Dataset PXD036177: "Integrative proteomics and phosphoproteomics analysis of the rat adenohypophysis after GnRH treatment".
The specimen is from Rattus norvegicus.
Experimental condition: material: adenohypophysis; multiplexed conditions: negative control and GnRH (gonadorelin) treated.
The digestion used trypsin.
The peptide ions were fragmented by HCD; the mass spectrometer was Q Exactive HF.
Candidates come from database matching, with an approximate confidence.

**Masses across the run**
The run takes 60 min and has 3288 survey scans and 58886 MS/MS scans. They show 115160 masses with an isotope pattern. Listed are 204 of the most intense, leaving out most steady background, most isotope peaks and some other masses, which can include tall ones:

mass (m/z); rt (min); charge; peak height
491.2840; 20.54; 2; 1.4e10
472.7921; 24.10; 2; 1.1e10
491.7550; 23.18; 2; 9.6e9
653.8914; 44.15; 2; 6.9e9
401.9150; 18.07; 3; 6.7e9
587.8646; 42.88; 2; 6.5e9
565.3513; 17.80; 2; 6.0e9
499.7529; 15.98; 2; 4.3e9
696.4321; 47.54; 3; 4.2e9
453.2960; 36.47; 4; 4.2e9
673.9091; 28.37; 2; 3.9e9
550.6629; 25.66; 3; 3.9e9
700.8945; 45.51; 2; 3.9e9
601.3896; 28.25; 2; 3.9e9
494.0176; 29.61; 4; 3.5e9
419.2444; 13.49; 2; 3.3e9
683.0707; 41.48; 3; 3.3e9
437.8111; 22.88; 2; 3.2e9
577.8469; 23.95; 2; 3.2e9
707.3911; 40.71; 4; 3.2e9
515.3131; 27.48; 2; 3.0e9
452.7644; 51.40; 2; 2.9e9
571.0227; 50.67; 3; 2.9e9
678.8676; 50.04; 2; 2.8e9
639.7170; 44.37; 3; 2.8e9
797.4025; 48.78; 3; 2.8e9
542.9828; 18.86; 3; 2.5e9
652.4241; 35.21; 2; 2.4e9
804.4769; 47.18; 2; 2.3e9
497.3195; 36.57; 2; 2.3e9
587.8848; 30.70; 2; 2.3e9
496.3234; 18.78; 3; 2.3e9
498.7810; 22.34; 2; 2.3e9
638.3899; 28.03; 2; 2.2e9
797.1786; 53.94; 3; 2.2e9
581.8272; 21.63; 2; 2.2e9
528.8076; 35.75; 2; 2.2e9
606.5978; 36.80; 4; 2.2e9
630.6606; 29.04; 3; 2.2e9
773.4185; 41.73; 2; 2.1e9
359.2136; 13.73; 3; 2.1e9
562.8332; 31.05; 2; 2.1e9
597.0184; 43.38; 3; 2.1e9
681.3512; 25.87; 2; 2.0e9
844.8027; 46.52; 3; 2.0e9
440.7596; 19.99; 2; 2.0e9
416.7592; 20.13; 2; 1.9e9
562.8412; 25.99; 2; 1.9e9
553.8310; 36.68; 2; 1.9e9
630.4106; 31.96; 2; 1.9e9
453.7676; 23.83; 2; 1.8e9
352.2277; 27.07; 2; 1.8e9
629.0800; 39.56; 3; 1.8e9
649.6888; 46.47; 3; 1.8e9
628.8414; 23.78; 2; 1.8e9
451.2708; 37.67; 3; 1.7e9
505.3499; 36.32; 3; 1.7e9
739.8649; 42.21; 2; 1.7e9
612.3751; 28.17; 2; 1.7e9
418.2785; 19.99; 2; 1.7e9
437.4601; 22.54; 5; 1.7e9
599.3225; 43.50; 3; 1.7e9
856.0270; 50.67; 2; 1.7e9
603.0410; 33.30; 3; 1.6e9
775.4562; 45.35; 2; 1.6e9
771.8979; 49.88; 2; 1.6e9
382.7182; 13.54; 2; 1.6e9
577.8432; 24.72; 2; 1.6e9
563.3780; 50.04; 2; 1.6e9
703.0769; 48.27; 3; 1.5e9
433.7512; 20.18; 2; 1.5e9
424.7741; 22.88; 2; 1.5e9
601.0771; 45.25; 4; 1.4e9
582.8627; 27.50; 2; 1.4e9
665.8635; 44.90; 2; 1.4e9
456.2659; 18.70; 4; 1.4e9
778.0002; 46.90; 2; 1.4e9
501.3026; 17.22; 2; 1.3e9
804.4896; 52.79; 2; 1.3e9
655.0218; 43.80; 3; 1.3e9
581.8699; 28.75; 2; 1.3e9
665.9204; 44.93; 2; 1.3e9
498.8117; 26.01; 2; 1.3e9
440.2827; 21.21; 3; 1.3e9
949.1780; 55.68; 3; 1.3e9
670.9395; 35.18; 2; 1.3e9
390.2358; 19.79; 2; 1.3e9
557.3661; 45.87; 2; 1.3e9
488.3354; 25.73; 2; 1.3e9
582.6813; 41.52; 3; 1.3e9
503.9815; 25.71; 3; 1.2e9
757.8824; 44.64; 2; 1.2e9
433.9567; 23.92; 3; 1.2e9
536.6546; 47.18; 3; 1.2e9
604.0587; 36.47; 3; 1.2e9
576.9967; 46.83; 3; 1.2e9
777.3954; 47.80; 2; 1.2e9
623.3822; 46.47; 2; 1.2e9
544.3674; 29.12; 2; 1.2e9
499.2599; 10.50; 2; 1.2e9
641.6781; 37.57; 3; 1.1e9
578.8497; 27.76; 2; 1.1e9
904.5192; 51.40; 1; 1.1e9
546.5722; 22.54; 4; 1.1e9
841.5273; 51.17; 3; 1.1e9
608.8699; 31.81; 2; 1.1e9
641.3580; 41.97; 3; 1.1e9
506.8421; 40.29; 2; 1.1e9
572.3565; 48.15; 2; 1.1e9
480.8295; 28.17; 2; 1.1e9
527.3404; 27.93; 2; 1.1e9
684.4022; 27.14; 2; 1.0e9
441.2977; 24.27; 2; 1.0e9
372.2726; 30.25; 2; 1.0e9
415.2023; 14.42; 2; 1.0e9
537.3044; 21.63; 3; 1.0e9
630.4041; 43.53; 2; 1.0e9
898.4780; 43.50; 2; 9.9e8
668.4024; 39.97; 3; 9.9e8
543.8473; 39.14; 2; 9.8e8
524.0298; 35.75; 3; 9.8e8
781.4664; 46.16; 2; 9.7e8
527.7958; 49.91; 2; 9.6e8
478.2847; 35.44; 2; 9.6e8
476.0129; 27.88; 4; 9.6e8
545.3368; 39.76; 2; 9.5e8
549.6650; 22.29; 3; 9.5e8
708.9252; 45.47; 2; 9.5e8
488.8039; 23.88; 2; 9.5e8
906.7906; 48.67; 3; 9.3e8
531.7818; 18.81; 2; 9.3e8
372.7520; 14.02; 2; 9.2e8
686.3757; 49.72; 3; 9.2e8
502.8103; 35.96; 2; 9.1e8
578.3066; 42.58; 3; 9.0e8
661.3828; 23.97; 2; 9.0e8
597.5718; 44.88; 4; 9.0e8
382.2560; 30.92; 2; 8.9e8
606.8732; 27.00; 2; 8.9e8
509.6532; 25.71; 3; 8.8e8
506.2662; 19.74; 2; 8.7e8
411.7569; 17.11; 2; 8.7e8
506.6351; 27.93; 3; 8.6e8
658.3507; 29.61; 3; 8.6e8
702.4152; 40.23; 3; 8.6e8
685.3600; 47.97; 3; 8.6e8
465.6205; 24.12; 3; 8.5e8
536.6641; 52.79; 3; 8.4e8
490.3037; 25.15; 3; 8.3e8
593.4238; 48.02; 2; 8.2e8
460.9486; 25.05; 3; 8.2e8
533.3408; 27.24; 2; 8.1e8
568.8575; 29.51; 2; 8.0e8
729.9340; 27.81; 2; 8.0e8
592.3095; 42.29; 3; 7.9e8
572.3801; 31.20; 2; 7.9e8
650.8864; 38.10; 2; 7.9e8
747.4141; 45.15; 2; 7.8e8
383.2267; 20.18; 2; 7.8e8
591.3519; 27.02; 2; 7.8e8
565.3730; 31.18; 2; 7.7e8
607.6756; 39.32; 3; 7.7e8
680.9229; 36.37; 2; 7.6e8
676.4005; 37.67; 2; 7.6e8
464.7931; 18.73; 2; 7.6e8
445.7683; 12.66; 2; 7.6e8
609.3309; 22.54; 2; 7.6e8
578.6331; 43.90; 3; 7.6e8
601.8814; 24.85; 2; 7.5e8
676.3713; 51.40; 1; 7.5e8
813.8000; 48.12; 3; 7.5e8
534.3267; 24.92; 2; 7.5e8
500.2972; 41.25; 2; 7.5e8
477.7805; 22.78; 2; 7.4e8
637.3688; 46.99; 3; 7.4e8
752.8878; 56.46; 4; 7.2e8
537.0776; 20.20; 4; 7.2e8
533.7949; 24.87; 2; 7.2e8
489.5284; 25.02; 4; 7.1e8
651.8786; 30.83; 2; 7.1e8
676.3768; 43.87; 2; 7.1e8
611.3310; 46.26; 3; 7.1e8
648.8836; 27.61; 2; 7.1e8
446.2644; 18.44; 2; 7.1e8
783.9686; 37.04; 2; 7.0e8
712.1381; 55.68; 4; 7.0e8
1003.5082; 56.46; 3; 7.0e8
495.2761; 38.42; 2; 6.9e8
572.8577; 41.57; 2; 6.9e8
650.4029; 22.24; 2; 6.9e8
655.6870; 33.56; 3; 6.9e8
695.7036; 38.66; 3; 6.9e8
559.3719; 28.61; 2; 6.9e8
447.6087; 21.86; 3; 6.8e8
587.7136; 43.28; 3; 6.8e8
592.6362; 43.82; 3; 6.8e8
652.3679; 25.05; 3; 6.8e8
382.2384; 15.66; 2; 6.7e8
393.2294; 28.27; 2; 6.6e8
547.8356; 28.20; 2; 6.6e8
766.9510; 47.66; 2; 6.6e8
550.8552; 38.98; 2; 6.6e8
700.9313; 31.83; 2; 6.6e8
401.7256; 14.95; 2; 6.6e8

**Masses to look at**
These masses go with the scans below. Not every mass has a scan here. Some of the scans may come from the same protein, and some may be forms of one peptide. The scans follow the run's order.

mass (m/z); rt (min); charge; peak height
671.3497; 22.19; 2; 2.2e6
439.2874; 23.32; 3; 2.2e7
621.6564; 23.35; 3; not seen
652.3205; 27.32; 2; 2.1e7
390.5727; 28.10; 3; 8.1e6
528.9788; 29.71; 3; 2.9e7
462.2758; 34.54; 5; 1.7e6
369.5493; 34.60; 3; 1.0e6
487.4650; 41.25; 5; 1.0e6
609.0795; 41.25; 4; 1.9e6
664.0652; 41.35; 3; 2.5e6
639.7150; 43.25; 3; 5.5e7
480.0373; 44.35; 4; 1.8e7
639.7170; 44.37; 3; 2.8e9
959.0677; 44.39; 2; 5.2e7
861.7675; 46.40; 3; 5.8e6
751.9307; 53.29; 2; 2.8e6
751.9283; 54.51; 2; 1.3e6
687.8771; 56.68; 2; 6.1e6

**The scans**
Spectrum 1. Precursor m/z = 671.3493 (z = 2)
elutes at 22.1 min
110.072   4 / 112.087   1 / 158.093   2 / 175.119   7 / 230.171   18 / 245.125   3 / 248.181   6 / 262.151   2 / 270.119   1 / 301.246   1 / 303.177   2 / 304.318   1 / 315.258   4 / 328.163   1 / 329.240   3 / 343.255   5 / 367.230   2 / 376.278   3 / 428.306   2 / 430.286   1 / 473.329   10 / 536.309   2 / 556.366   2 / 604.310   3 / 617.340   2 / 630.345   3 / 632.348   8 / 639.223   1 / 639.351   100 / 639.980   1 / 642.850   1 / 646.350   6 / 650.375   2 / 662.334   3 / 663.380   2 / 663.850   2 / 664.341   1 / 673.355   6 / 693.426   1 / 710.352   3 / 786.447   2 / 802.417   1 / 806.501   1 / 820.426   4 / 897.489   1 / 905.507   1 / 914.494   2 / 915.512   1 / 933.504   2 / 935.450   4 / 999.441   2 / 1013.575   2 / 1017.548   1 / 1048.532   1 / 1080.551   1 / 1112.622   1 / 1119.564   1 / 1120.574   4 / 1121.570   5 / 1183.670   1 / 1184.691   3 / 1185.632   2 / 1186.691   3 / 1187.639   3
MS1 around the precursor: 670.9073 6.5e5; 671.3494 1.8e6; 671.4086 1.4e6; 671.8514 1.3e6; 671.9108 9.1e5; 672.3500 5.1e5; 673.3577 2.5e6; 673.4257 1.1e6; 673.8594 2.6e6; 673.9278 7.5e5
First choice: [+229.1629]-LSSDTSLM[+15.9949]SR - very strong, 99%
Source protein: Antigen peptide transporter 2 (TAP2C, Q63521)
Peak identities: immonium R-NH3 (112.087), y1-NH3 (158.093), y1 (175.119), cleaved tag (230.171), y2-NH3 (245.125), y2 (262.151), a1 (315.258), b1 (343.255), b2 (430.286), b4 (632.348), precursor-CH4SO²⁺ (639.351), y6-CH4SO (646.350), y6 (710.352), b6-H2O (802.417), b6 (820.426), b7 (933.504), y9-CH4SO (935.450), y9 (999.441), b8 (1080.551)

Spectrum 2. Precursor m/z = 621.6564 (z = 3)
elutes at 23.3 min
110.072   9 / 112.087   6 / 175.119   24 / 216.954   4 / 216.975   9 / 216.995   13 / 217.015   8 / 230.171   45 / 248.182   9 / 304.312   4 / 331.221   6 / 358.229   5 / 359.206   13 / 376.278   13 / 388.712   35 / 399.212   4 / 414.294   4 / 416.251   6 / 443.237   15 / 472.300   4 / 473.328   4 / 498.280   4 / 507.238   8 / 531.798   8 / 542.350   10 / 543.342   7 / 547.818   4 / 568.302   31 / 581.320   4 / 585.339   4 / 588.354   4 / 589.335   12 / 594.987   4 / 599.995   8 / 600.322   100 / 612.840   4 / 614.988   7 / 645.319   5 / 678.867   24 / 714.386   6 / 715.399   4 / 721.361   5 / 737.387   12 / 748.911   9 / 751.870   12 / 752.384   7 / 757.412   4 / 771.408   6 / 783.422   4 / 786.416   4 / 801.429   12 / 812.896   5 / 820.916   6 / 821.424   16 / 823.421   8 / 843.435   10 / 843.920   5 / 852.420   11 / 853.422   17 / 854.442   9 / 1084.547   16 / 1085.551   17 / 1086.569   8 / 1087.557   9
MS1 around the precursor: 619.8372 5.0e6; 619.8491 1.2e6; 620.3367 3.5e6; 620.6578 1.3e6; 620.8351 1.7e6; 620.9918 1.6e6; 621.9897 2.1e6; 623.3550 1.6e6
First choice: [+229.1629]-QTYDK[+229.1629]FDANM[+15.9949]R - strong, 90%
Source protein: Somatotropin (Gh1, P01244)
Peak identities: immonium R-NH3 (112.087), y1 (175.119), cleaved tag (230.171), b1 (358.229), y4-CH4SO (443.237), y4 (507.238), b5²⁺ (547.818), precursor-CH4SO³⁺ (600.322), b6-NH3²⁺ (612.840), b7²⁺ (678.867), b8²⁺ (714.386), b9²⁺ (771.408)

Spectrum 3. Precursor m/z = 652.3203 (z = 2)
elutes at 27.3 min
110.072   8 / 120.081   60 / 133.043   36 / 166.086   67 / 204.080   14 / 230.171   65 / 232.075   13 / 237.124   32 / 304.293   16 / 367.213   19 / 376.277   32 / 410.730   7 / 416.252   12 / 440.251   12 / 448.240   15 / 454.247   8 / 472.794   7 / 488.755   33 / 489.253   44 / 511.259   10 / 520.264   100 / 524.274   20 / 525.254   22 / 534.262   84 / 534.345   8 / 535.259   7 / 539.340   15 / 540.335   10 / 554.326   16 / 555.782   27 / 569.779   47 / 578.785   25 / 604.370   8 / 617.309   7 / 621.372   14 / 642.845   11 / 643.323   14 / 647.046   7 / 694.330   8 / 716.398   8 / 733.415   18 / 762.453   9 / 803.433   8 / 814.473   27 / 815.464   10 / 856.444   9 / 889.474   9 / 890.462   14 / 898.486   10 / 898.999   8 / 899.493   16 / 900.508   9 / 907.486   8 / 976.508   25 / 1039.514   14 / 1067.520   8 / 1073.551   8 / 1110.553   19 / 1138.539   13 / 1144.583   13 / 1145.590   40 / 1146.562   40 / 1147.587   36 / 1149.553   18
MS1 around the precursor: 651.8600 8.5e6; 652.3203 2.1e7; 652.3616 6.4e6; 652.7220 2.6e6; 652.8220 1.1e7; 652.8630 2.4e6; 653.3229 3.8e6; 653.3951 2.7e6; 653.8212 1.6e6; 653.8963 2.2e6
First choice: [+229.1629]-RFAESSC[+57.0215]AF - very strong, 99%
Source protein: Somatotropin (Gh1, P01244)
Peak identities: immonium F (120.081), immonium C(cam) (133.043), y1 (166.086), cleaved tag (230.171), y2 (237.124), b4²⁺ (367.213), b5²⁺ (410.730), b6²⁺ (454.247), b7-H2O²⁺ (525.254), b7²⁺ (534.262), b8²⁺ (569.779), b4-NH3 (716.398), b4 (733.415), b5-NH3 (803.433), b6-H2O (889.474), b6-NH3 (890.462), b6 (907.486), a7 (1039.514), b7 (1067.520)

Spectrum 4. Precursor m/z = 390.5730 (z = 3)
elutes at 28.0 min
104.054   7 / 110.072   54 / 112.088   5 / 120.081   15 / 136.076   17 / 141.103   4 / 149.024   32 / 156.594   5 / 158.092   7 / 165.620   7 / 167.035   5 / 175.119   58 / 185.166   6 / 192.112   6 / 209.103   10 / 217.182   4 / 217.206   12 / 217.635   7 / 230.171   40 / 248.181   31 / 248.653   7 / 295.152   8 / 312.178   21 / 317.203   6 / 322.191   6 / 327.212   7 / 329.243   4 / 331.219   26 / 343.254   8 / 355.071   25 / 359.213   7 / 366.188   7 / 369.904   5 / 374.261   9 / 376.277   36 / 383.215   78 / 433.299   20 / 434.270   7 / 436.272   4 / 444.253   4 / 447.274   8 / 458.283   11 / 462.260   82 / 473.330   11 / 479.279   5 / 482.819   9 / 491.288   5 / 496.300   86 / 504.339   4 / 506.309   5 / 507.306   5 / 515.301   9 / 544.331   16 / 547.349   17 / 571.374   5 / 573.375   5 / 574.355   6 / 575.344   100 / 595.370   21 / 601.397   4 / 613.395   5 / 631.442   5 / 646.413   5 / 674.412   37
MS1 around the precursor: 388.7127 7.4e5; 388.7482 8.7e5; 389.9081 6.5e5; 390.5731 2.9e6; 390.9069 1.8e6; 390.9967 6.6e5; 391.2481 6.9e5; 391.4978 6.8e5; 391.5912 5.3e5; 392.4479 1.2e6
First choice: [+229.1629]-TMLVIAHR - very strong, 99%
Source protein: Antigen peptide transporter 2 (TAP2C, Q63521)
Peak identities: immonium M (104.054), immonium H (110.072), immonium R-NH3 (112.088), y2²⁺ (156.594), y1-NH3 (158.092), y1 (175.119), y3²⁺ (192.112), int. AH (209.103), cleaved tag (230.171), y4²⁺ (248.653), y2-NH3 (295.152), y2 (312.178), b1 (331.219), y3-NH3 (366.188), y3 (383.215), b2-H2O (444.253), b2 (462.260), y4-NH3 (479.279), y4 (496.300), a3 (547.349), b3 (575.344), y5 (595.370), a4 (646.413), b4 (674.412)

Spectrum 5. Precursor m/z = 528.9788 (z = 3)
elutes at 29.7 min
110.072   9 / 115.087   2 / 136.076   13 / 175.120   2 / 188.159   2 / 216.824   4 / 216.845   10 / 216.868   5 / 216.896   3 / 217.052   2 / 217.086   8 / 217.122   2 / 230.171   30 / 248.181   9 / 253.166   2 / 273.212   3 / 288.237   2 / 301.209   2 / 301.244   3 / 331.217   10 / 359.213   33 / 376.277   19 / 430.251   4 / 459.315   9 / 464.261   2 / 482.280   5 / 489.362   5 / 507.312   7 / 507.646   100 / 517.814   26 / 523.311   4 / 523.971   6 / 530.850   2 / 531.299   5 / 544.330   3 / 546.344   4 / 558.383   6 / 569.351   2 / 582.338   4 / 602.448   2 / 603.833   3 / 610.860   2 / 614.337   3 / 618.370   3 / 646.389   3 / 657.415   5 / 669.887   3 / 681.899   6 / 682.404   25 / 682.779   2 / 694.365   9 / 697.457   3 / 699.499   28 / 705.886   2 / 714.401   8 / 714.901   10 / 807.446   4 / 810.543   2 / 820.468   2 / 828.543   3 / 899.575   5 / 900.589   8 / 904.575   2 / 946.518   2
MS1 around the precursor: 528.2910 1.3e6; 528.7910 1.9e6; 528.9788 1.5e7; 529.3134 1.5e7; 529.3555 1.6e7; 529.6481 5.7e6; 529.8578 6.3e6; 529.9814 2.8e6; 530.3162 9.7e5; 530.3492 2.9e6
First choice: [+229.1629]-AETYLRVM[+15.9949]K[+229.1629] - strong, 90%
Source protein: Somatotropin (Gh1, P01244)
Peak identities: immonium Y (136.076), cleaved tag (230.171), a1 (273.212), b1 (301.209), y1 (376.277), b2 (430.251), y2-CH4SO (459.315), b6²⁺ (482.280), precursor-CH4SO³⁺ (507.646), y2 (523.311), b3 (531.299), y3-CH4SO (558.383), b4 (694.365), b5 (807.446), b6-NH3 (946.518)

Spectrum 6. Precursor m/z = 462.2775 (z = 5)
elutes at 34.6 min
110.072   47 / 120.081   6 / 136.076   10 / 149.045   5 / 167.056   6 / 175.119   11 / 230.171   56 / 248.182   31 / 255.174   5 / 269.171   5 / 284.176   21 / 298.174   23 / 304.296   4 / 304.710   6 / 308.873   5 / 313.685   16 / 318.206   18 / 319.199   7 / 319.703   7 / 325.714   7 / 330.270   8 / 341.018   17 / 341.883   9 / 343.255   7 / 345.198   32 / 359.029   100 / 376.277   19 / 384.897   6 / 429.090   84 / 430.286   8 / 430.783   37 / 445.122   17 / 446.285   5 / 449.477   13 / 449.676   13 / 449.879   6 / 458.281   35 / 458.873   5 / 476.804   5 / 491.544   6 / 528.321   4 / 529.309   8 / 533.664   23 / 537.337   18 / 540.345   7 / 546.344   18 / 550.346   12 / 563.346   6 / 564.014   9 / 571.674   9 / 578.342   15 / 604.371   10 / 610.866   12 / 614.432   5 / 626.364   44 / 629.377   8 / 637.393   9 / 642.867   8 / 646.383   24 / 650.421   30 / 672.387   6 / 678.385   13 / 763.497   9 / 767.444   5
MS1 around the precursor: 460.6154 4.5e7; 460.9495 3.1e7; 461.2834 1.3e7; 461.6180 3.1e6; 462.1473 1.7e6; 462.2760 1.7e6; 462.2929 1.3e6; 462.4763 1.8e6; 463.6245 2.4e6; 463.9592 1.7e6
First choice: [+229.1629]-DLHK[+229.1629]AETYLRVM[+15.9949]K[+229.1629] - very strong, 99%
Source protein: Somatotropin (Gh1, P01244)
Peak identities: immonium H (110.072), immonium Y (136.076), cleaved tag (230.171), b3²⁺ (298.174), b4³⁺ (318.206), b5³⁺ (341.883), b1 (345.198), y1 (376.277), b6³⁺ (384.897), a2 (430.286), y5²⁺ (446.285), precursor-CH4SO⁵⁺ (449.477), precursor-CH4SO⁵⁺ M+1 (449.676), precursor-CH4SO⁵⁺ M+2 (449.879), b2 (458.281), precursor-NH3⁵⁺ (458.873), b4²⁺ (476.804), y7-CH4SO²⁺ (546.344), y10³⁺ (571.674), y7²⁺ (578.342), y3-H2O (604.371), y8-CH4SO²⁺ (610.866), y8²⁺ (642.867), y9-CH4SO²⁺ (646.383), y9²⁺ (678.385)

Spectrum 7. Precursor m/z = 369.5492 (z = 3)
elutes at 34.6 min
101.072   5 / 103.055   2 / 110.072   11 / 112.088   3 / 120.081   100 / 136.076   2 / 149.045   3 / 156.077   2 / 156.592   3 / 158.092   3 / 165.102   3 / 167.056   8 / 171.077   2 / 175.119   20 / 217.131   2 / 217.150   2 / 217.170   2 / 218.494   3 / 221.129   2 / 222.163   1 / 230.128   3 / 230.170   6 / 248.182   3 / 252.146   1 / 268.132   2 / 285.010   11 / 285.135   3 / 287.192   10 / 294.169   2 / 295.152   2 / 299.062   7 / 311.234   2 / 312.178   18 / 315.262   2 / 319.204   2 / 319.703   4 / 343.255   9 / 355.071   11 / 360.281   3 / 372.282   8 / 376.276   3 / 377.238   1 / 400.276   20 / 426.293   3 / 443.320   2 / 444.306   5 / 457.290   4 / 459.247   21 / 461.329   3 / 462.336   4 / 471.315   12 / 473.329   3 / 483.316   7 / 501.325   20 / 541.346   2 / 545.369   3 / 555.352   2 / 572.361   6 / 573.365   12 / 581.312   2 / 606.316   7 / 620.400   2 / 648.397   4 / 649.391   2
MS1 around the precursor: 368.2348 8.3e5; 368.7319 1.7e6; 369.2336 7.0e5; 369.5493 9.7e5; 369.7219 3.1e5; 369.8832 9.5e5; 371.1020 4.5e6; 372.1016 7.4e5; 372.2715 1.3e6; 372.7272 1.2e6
First choice: [+229.1629]-GLTFFHR - very strong, 99%
Source protein: Tetratricopeptide repeat domain 13 (Ttc13, A0A8I5YBY2)
Peak identities: immonium H (110.072), immonium R-NH3 (112.088), immonium F (120.081), y2²⁺ (156.592), y1-NH3 (158.092), y1 (175.119), y3²⁺ (230.128), cleaved tag (230.170), int. FH (285.135), b1 (287.192), y2-H2O (294.169), y2-NH3 (295.152), y2 (312.178), a2 (372.282), b2 (400.276), y3 (459.247), a3 (473.329), b3-H2O (483.316), b3 (501.325), y4 (606.316), a4 (620.400), b4 (648.397)

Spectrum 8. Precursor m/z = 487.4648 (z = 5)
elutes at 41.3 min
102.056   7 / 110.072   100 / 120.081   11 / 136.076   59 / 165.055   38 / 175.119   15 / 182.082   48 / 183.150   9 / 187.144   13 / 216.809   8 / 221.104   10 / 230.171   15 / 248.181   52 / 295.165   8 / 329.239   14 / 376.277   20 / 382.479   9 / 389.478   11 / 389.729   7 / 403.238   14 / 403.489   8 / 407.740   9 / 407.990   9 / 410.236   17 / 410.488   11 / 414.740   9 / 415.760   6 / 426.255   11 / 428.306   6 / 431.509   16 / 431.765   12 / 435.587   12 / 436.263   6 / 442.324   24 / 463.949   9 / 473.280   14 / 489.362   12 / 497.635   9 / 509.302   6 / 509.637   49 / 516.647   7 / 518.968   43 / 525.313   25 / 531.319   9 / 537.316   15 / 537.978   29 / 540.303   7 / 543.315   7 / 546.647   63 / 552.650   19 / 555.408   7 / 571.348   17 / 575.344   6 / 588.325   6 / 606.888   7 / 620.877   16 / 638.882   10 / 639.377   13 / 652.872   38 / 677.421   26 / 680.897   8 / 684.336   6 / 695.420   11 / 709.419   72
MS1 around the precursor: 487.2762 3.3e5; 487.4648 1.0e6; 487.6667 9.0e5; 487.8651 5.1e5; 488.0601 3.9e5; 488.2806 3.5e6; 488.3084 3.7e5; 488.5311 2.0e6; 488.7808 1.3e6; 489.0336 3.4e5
First choice: [+229.1629]-VLLDGEPLVQYDHHYLHR - strong, 90%
Source protein: Antigen peptide transporter 2 (TAP2C, Q63521)
Peak identities: immonium E (102.056), immonium H (110.072), immonium Y (136.076), y1 (175.119), cleaved tag (230.171), b1 (329.239), b2 (442.324), b3 (555.408), y4 (588.325), y10²⁺ (684.336)

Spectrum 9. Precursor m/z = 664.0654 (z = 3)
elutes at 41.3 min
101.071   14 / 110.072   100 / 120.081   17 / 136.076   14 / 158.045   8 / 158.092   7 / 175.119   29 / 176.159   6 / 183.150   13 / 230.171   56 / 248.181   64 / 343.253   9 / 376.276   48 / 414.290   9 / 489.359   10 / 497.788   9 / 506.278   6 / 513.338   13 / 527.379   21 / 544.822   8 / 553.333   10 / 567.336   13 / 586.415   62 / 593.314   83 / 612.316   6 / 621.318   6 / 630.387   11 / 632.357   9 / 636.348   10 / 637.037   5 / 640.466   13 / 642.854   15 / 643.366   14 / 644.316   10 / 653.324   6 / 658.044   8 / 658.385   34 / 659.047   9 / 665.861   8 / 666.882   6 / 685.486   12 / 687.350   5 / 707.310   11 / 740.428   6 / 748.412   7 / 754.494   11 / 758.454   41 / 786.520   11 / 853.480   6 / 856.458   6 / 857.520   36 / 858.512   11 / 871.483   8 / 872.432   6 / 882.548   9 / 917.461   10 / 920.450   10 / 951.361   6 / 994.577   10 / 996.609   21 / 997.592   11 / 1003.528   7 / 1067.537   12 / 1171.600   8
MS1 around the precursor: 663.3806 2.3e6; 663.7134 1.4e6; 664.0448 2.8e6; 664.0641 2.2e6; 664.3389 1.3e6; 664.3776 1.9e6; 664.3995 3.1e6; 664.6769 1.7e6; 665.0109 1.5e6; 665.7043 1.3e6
First choice: [+229.1629]-ALLLNQNHVQTLQLR - very strong, 98%
Source protein: Tetratricopeptide repeat domain 13 (Ttc13, A0A8I5YBY2)
Peak identities: immonium Q (101.071), immonium H (110.072), y1-NH3 (158.092), y1 (175.119), cleaved tag (230.171), b2 (414.290), y8²⁺ (497.788), b3 (527.379), b8²⁺ (567.336), y5 (630.387), b4 (640.466), precursor-NH3³⁺ (658.385), y6-H2O (740.428), b5 (754.494), y6 (758.454), y7 (857.520), b6 (882.548), y8 (994.577), b7 (996.609)

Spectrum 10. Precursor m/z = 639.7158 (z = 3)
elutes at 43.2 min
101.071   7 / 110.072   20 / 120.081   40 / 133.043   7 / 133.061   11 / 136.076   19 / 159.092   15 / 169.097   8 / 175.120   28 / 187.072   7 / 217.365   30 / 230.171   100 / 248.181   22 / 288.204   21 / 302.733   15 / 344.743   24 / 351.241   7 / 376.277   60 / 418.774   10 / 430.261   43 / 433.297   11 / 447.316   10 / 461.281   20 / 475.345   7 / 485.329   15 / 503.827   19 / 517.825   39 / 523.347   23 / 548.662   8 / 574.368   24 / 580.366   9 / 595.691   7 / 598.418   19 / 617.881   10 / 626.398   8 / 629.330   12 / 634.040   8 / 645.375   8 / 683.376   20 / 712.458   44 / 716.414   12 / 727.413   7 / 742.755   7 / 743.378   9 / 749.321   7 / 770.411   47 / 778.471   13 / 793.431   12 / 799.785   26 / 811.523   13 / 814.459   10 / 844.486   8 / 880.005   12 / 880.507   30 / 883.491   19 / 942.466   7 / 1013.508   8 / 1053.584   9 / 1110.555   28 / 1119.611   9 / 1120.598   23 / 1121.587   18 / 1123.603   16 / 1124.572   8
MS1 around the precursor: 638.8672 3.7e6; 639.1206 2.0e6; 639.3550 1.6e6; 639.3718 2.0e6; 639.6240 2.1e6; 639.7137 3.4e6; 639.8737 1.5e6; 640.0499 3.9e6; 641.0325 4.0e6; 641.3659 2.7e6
First choice: [+229.1629]-K[+229.1629]NYGLLSC[+57.0215]FK[+229.1629] - very strong, 99%
Source protein: Somatotropin (Gh1, P01244)
Peak identities: immonium F (120.081), immonium C(cam) (133.043), immonium Y (136.076), cleaved tag (230.171), b2²⁺ (351.241), y1 (376.277), b4²⁺ (461.281), b5²⁺ (517.825), y2 (523.347), b6²⁺ (574.368), b7²⁺ (617.881), precursor-NH3³⁺ (634.040), y3 (683.376), y4 (770.411), y5 (883.491), y7 (1053.584)

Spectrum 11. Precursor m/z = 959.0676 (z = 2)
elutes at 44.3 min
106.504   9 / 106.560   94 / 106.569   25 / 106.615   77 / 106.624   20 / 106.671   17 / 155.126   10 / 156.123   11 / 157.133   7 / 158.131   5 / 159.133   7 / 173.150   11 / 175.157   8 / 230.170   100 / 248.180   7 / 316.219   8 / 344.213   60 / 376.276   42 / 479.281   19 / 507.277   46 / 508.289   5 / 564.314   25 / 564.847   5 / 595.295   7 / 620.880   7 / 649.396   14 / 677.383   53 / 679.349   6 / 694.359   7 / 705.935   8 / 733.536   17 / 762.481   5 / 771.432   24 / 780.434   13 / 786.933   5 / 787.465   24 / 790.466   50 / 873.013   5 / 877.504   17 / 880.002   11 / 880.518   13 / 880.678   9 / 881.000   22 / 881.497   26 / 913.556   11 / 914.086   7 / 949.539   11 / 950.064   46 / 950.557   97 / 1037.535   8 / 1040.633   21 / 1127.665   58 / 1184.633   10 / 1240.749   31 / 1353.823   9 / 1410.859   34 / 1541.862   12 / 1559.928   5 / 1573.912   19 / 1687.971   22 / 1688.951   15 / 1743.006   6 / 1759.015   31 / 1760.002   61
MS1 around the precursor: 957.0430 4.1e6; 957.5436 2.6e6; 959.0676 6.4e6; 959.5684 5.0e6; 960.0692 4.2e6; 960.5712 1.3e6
First choice: [+229.1629]-NYGLLSC[+57.0215]FK[+229.1629]K[+229.1629] - very strong, 99%
Source protein: Somatotropin (Gh1, P01244)
Peak identities: cleaved tag (230.170), a1 (316.219), b1 (344.213), y1 (376.276), a2 (479.281), b2 (507.277), y6²⁺ (620.880), b4 (677.383), y8²⁺ (705.935), y2 (733.536), b9²⁺ (771.432), y9²⁺ (787.465), b5 (790.466), b6 (877.504), precursor-H2O²⁺ (950.064), precursor-NH3²⁺ (950.557), b7 (1037.535), y4 (1040.633), y5 (1127.665), y6 (1240.749), y7 (1353.823), y8 (1410.859), b9 (1541.862), y9 (1573.912)

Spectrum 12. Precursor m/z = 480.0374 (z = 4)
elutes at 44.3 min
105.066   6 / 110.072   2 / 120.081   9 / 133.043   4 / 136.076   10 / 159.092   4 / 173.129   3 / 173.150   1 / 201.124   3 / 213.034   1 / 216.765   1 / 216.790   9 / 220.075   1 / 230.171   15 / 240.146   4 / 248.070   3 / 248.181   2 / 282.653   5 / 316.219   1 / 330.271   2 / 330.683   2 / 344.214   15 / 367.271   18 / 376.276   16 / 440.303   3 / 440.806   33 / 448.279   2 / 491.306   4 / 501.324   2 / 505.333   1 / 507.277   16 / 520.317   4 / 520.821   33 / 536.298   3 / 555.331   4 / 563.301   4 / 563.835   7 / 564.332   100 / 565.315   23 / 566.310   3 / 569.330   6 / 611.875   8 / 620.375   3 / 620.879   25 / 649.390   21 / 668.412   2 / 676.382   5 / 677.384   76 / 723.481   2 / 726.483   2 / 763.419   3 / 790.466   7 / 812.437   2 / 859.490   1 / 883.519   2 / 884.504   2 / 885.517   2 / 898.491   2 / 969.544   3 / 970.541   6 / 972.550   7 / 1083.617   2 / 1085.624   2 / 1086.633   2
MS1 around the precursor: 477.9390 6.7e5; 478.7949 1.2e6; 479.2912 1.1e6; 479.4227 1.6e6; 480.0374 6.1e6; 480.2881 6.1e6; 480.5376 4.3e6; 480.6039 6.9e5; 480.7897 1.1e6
Same neutral mass as scan 11, in a different charge state and at about the same time. Shared peaks include scan 11's b1, b2, b4, b5, y1 and y6²⁺.
First choice: [+229.1629]-NYGLLSC[+57.0215]FK[+229.1629]K[+229.1629] - very strong, 99%
Source protein: Somatotropin (Gh1, P01244)
Peak identities: immonium F (120.081), immonium C(cam) (133.043), immonium Y (136.076), int. LS-CO (173.129), int. LS (201.124), int. SC[+57.0215]-CO (220.075), cleaved tag (230.171), int. SC[+57.0215] (248.070), a1 (316.219), b1 (344.214), y2²⁺ (367.271), y1 (376.276), y3²⁺ (440.806), int. FK[+229.1629] (505.333), b2 (507.277), y4²⁺ (520.821), a3 (536.298), y5-H2O²⁺ (555.331), y5²⁺ (564.332), y6-H2O²⁺ (611.875), y6²⁺ (620.879), a4 (649.390), y7-H2O²⁺ (668.412), b4 (677.384), b5 (790.466), b6-H2O (859.490)

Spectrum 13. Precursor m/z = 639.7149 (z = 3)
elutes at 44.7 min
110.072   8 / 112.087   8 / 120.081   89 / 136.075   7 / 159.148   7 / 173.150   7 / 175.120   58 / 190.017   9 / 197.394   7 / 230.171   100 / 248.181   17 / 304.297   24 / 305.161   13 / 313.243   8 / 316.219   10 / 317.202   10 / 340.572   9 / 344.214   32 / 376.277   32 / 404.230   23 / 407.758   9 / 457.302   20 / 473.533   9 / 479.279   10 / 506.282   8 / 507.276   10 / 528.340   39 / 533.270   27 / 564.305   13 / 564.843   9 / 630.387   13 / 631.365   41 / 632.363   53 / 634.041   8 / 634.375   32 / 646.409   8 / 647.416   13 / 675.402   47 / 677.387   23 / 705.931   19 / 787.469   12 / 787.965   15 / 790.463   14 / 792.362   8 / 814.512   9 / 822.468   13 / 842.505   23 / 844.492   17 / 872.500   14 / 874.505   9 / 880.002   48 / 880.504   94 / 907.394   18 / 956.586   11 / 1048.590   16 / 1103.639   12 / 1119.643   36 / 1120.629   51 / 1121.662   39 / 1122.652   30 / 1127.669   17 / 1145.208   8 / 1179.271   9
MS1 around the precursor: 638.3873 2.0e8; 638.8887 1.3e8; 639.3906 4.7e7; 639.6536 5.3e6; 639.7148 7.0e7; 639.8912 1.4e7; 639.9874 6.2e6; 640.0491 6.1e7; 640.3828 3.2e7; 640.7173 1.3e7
The same neutral mass as scan 11, at another charge and at about the same time. Recurring here: that scan's b1, b2, b4, b5, y1, y5, y8²⁺ and y9²⁺.
First choice: [+229.1629]-NYGLLSC[+57.0215]FK[+229.1629]K[+229.1629] - very strong, 99%
Source protein: Somatotropin (Gh1, P01244)
Peak identities: immonium F (120.081), immonium Y (136.075), cleaved tag (230.171), a1 (316.219), b1 (344.214), y1 (376.277), a2 (479.279), b2 (507.276), b3 (564.305), precursor-NH3³⁺ (634.041), b4 (677.387), y8²⁺ (705.931), y9²⁺ (787.469), y9²⁺ M+1 (787.965), b5 (790.463), y5 (1127.669)

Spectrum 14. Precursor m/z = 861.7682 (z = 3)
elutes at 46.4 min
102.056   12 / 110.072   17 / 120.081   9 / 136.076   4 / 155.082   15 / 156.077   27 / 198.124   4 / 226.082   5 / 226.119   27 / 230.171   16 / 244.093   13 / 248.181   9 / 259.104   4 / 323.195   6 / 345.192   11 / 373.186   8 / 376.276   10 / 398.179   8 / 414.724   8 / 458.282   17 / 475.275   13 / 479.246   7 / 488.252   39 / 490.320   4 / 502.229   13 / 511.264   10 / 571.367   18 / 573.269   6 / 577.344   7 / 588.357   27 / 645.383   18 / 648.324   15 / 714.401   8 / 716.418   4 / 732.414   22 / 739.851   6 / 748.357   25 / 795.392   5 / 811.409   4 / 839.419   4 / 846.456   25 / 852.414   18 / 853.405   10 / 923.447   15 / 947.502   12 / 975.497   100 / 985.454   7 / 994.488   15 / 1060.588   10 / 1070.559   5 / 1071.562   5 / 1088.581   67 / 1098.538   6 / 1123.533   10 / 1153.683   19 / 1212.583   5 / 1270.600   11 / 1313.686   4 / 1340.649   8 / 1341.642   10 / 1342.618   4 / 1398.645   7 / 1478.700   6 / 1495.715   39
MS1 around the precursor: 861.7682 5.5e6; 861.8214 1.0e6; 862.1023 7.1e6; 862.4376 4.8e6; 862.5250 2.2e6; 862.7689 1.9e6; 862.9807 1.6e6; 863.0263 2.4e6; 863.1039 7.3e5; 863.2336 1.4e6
First choice: [+229.1629]-SGTIGSNELPGAFEAAGFHLNQH - very strong, 99%
Source protein: Calpain small subunit 1 (Capns1, Q64537)
Peak identities: immonium E (102.056), immonium H (110.072), immonium F (120.081), int. PG (155.082), y1 (156.077), int. NE-H2O (226.082), int. PGA (226.119), cleaved tag (230.171), int. NE (244.093), int. GSN (259.104), int. PGAF (373.186), y3 (398.179), b3 (475.275), int. PGAFE (502.229), y4 (511.264), int. PGAFEA (573.269), b4 (588.357), b5 (645.383), y5 (648.324), b6-H2O (714.401), b6 (732.414), y14-NH3²⁺ (739.851), y14²⁺ (748.357), y6 (795.392), b7 (846.456), y7 (852.414), y8 (923.447), a8 (947.502), b8 (975.497), y9 (994.488), a9 (1060.588), b9-H2O (1070.559), b9-NH3 (1071.562), b9 (1088.581), y10 (1123.533), y11 (1270.600), b12 (1313.686), y12 (1341.642), y13 (1398.645), y14-NH3 (1478.700), y14 (1495.715)

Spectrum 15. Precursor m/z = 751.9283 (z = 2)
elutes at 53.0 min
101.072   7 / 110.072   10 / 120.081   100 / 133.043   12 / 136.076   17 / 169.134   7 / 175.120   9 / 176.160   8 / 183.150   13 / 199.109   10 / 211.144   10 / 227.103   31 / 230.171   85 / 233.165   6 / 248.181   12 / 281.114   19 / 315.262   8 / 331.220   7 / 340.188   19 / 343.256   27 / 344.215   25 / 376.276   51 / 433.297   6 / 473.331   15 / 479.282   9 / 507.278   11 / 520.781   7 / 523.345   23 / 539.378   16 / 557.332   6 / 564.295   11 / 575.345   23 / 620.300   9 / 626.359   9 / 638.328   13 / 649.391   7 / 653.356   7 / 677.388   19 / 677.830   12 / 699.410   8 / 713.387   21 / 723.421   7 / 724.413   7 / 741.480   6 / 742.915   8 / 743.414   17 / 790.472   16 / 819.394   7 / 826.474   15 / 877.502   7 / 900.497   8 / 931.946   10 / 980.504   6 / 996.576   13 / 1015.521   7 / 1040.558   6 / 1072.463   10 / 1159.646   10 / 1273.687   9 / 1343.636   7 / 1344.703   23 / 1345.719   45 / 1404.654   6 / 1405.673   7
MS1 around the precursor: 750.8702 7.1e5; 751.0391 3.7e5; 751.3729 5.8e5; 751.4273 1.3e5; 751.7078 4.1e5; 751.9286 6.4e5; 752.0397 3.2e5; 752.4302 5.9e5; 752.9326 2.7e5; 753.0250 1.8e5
Against scan 12, this peptide measures about 414.28 Da lighter. Shared peaks include scan 12's b1, b2, b4, b5 and y1.
First choice: [+229.1629]-NYGLLSCFK[+229.1629] - very strong, 99%
Source protein: Somatotropin (Gh1, P01244)
Peak identities: immonium F (120.081), immonium Y (136.076), cleaved tag (230.171), b1 (344.215), y1 (376.276), a2 (479.282), b2 (507.278), y2 (523.345), b3 (564.295), y3 (626.359), a4 (649.391), b4 (677.388), y4 (713.387), precursor-H2O²⁺ (742.915), precursor-NH3²⁺ (743.414), b5 (790.472), y5 (826.474), b6 (877.502), b7 (980.504), y7 (996.576), y8 (1159.646)

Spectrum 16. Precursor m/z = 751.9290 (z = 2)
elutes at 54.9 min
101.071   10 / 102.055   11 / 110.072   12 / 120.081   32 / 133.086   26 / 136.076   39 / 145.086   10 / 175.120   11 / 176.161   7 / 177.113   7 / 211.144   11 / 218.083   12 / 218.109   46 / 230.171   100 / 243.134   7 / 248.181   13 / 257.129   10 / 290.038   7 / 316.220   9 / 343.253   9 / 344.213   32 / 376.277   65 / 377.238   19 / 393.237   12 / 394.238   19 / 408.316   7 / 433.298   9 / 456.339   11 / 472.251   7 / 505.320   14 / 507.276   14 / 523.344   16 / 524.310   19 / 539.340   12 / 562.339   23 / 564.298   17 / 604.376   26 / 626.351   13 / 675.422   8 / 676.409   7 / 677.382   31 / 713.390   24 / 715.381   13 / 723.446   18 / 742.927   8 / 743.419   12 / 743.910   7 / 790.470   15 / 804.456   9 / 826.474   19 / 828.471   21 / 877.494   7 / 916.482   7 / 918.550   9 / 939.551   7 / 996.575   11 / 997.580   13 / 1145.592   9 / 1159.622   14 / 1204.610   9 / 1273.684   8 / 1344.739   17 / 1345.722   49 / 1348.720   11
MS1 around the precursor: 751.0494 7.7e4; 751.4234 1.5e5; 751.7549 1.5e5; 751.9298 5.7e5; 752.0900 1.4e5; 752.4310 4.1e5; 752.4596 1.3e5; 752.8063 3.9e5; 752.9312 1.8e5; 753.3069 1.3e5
Same precursor as scan 15, but 2 min later. Recurring here: that scan's b6, y1, y2, y3, y4, y5, y7 and y8.
First choice: [+229.1629]-NYGLLSCFK[+229.1629] - very strong, 99%
Source protein: Somatotropin (Gh1, P01244)
Peak identities: immonium F (120.081), immonium Y (136.076), cleaved tag (230.171), a1 (316.220), b1 (344.213), y1 (376.277), b2 (507.276), y2 (523.344), b3 (564.298), y3 (626.351), b4 (677.382), y4 (713.390), precursor-H2O²⁺ (742.927), precursor-NH3²⁺ (743.419), b5 (790.470), y5 (826.474), b6 (877.494), y6 (939.551), y7 (996.575), y7 M+1 (997.580), y8 (1159.622)

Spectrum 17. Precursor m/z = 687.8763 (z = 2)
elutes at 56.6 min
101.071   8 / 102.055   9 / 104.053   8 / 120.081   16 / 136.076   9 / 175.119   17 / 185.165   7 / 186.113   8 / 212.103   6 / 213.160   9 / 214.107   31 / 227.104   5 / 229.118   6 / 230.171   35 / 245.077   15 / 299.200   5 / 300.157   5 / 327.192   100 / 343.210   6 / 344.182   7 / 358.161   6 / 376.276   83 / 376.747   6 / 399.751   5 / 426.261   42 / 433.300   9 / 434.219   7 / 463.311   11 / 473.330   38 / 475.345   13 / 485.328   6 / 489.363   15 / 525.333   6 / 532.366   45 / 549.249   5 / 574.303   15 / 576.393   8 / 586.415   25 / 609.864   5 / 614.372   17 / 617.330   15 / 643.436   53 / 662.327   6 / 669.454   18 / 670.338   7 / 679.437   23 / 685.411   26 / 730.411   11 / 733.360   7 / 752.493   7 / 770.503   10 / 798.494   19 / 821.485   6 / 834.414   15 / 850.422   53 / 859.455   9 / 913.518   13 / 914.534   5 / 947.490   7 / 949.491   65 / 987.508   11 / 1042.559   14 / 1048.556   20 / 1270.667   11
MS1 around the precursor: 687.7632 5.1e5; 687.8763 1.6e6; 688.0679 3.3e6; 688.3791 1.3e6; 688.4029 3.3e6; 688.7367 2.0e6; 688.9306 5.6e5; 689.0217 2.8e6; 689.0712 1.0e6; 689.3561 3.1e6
First choice: no peptide assigned

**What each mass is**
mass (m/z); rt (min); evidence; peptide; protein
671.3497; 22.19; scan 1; [+229.1629]-LSSDTSLM[+15.9949]SR; TAP2C
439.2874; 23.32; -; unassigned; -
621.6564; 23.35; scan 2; [+229.1629]-QTYDK[+229.1629]FDANM[+15.9949]R; Gh1
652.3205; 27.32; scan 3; [+229.1629]-RFAESSC[+57.0215]AF; Gh1
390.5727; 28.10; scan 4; [+229.1629]-TMLVIAHR; TAP2C
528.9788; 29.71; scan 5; [+229.1629]-AETYLRVM[+15.9949]K[+229.1629]; Gh1
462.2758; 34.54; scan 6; [+229.1629]-DLHK[+229.1629]AETYLRVM[+15.9949]K[+229.1629]; Gh1
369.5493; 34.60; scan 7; [+229.1629]-GLTFFHR; Ttc13
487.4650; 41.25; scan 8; [+229.1629]-VLLDGEPLVQYDHHYLHR; TAP2C
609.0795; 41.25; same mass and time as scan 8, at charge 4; [+229.1629]-VLLDGEPLVQYDHHYLHR; TAP2C
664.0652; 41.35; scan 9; [+229.1629]-ALLLNQNHVQTLQLR; Ttc13
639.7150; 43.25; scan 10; [+229.1629]-K[+229.1629]NYGLLSC[+57.0215]FK[+229.1629]; Gh1
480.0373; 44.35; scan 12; [+229.1629]-NYGLLSC[+57.0215]FK[+229.1629]K[+229.1629]; Gh1
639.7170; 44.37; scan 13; [+229.1629]-NYGLLSC[+57.0215]FK[+229.1629]K[+229.1629]; Gh1
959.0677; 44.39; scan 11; [+229.1629]-NYGLLSC[+57.0215]FK[+229.1629]K[+229.1629]; Gh1
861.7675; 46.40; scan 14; [+229.1629]-SGTIGSNELPGAFEAAGFHLNQH; Capns1
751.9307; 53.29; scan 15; [+229.1629]-NYGLLSCFK[+229.1629]; Gh1
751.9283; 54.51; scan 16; [+229.1629]-NYGLLSCFK[+229.1629]; Gh1
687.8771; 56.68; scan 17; unassigned; -

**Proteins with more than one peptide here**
- Scans 1, 4 and 8: 3 peptides of Antigen peptide transporter 2 (TAP2C, Q63521). These scans cover residues 253-262, 527-544 and 655-662 of its 703 residues.
- Scans 2, 3, 5, 6, 10, 11, 12, 13, 15 and 16: 7 peptides of Somatotropin (Gh1, P01244). These scans cover residues 165-175, 182-205 and 208-216 of its 216 residues.
- Scans 7 and 9: 2 peptides of Tetratricopeptide repeat domain 13 (Ttc13, A0A8I5YBY2). These scans cover residues 244-250 and 297-311 of its 814 residues.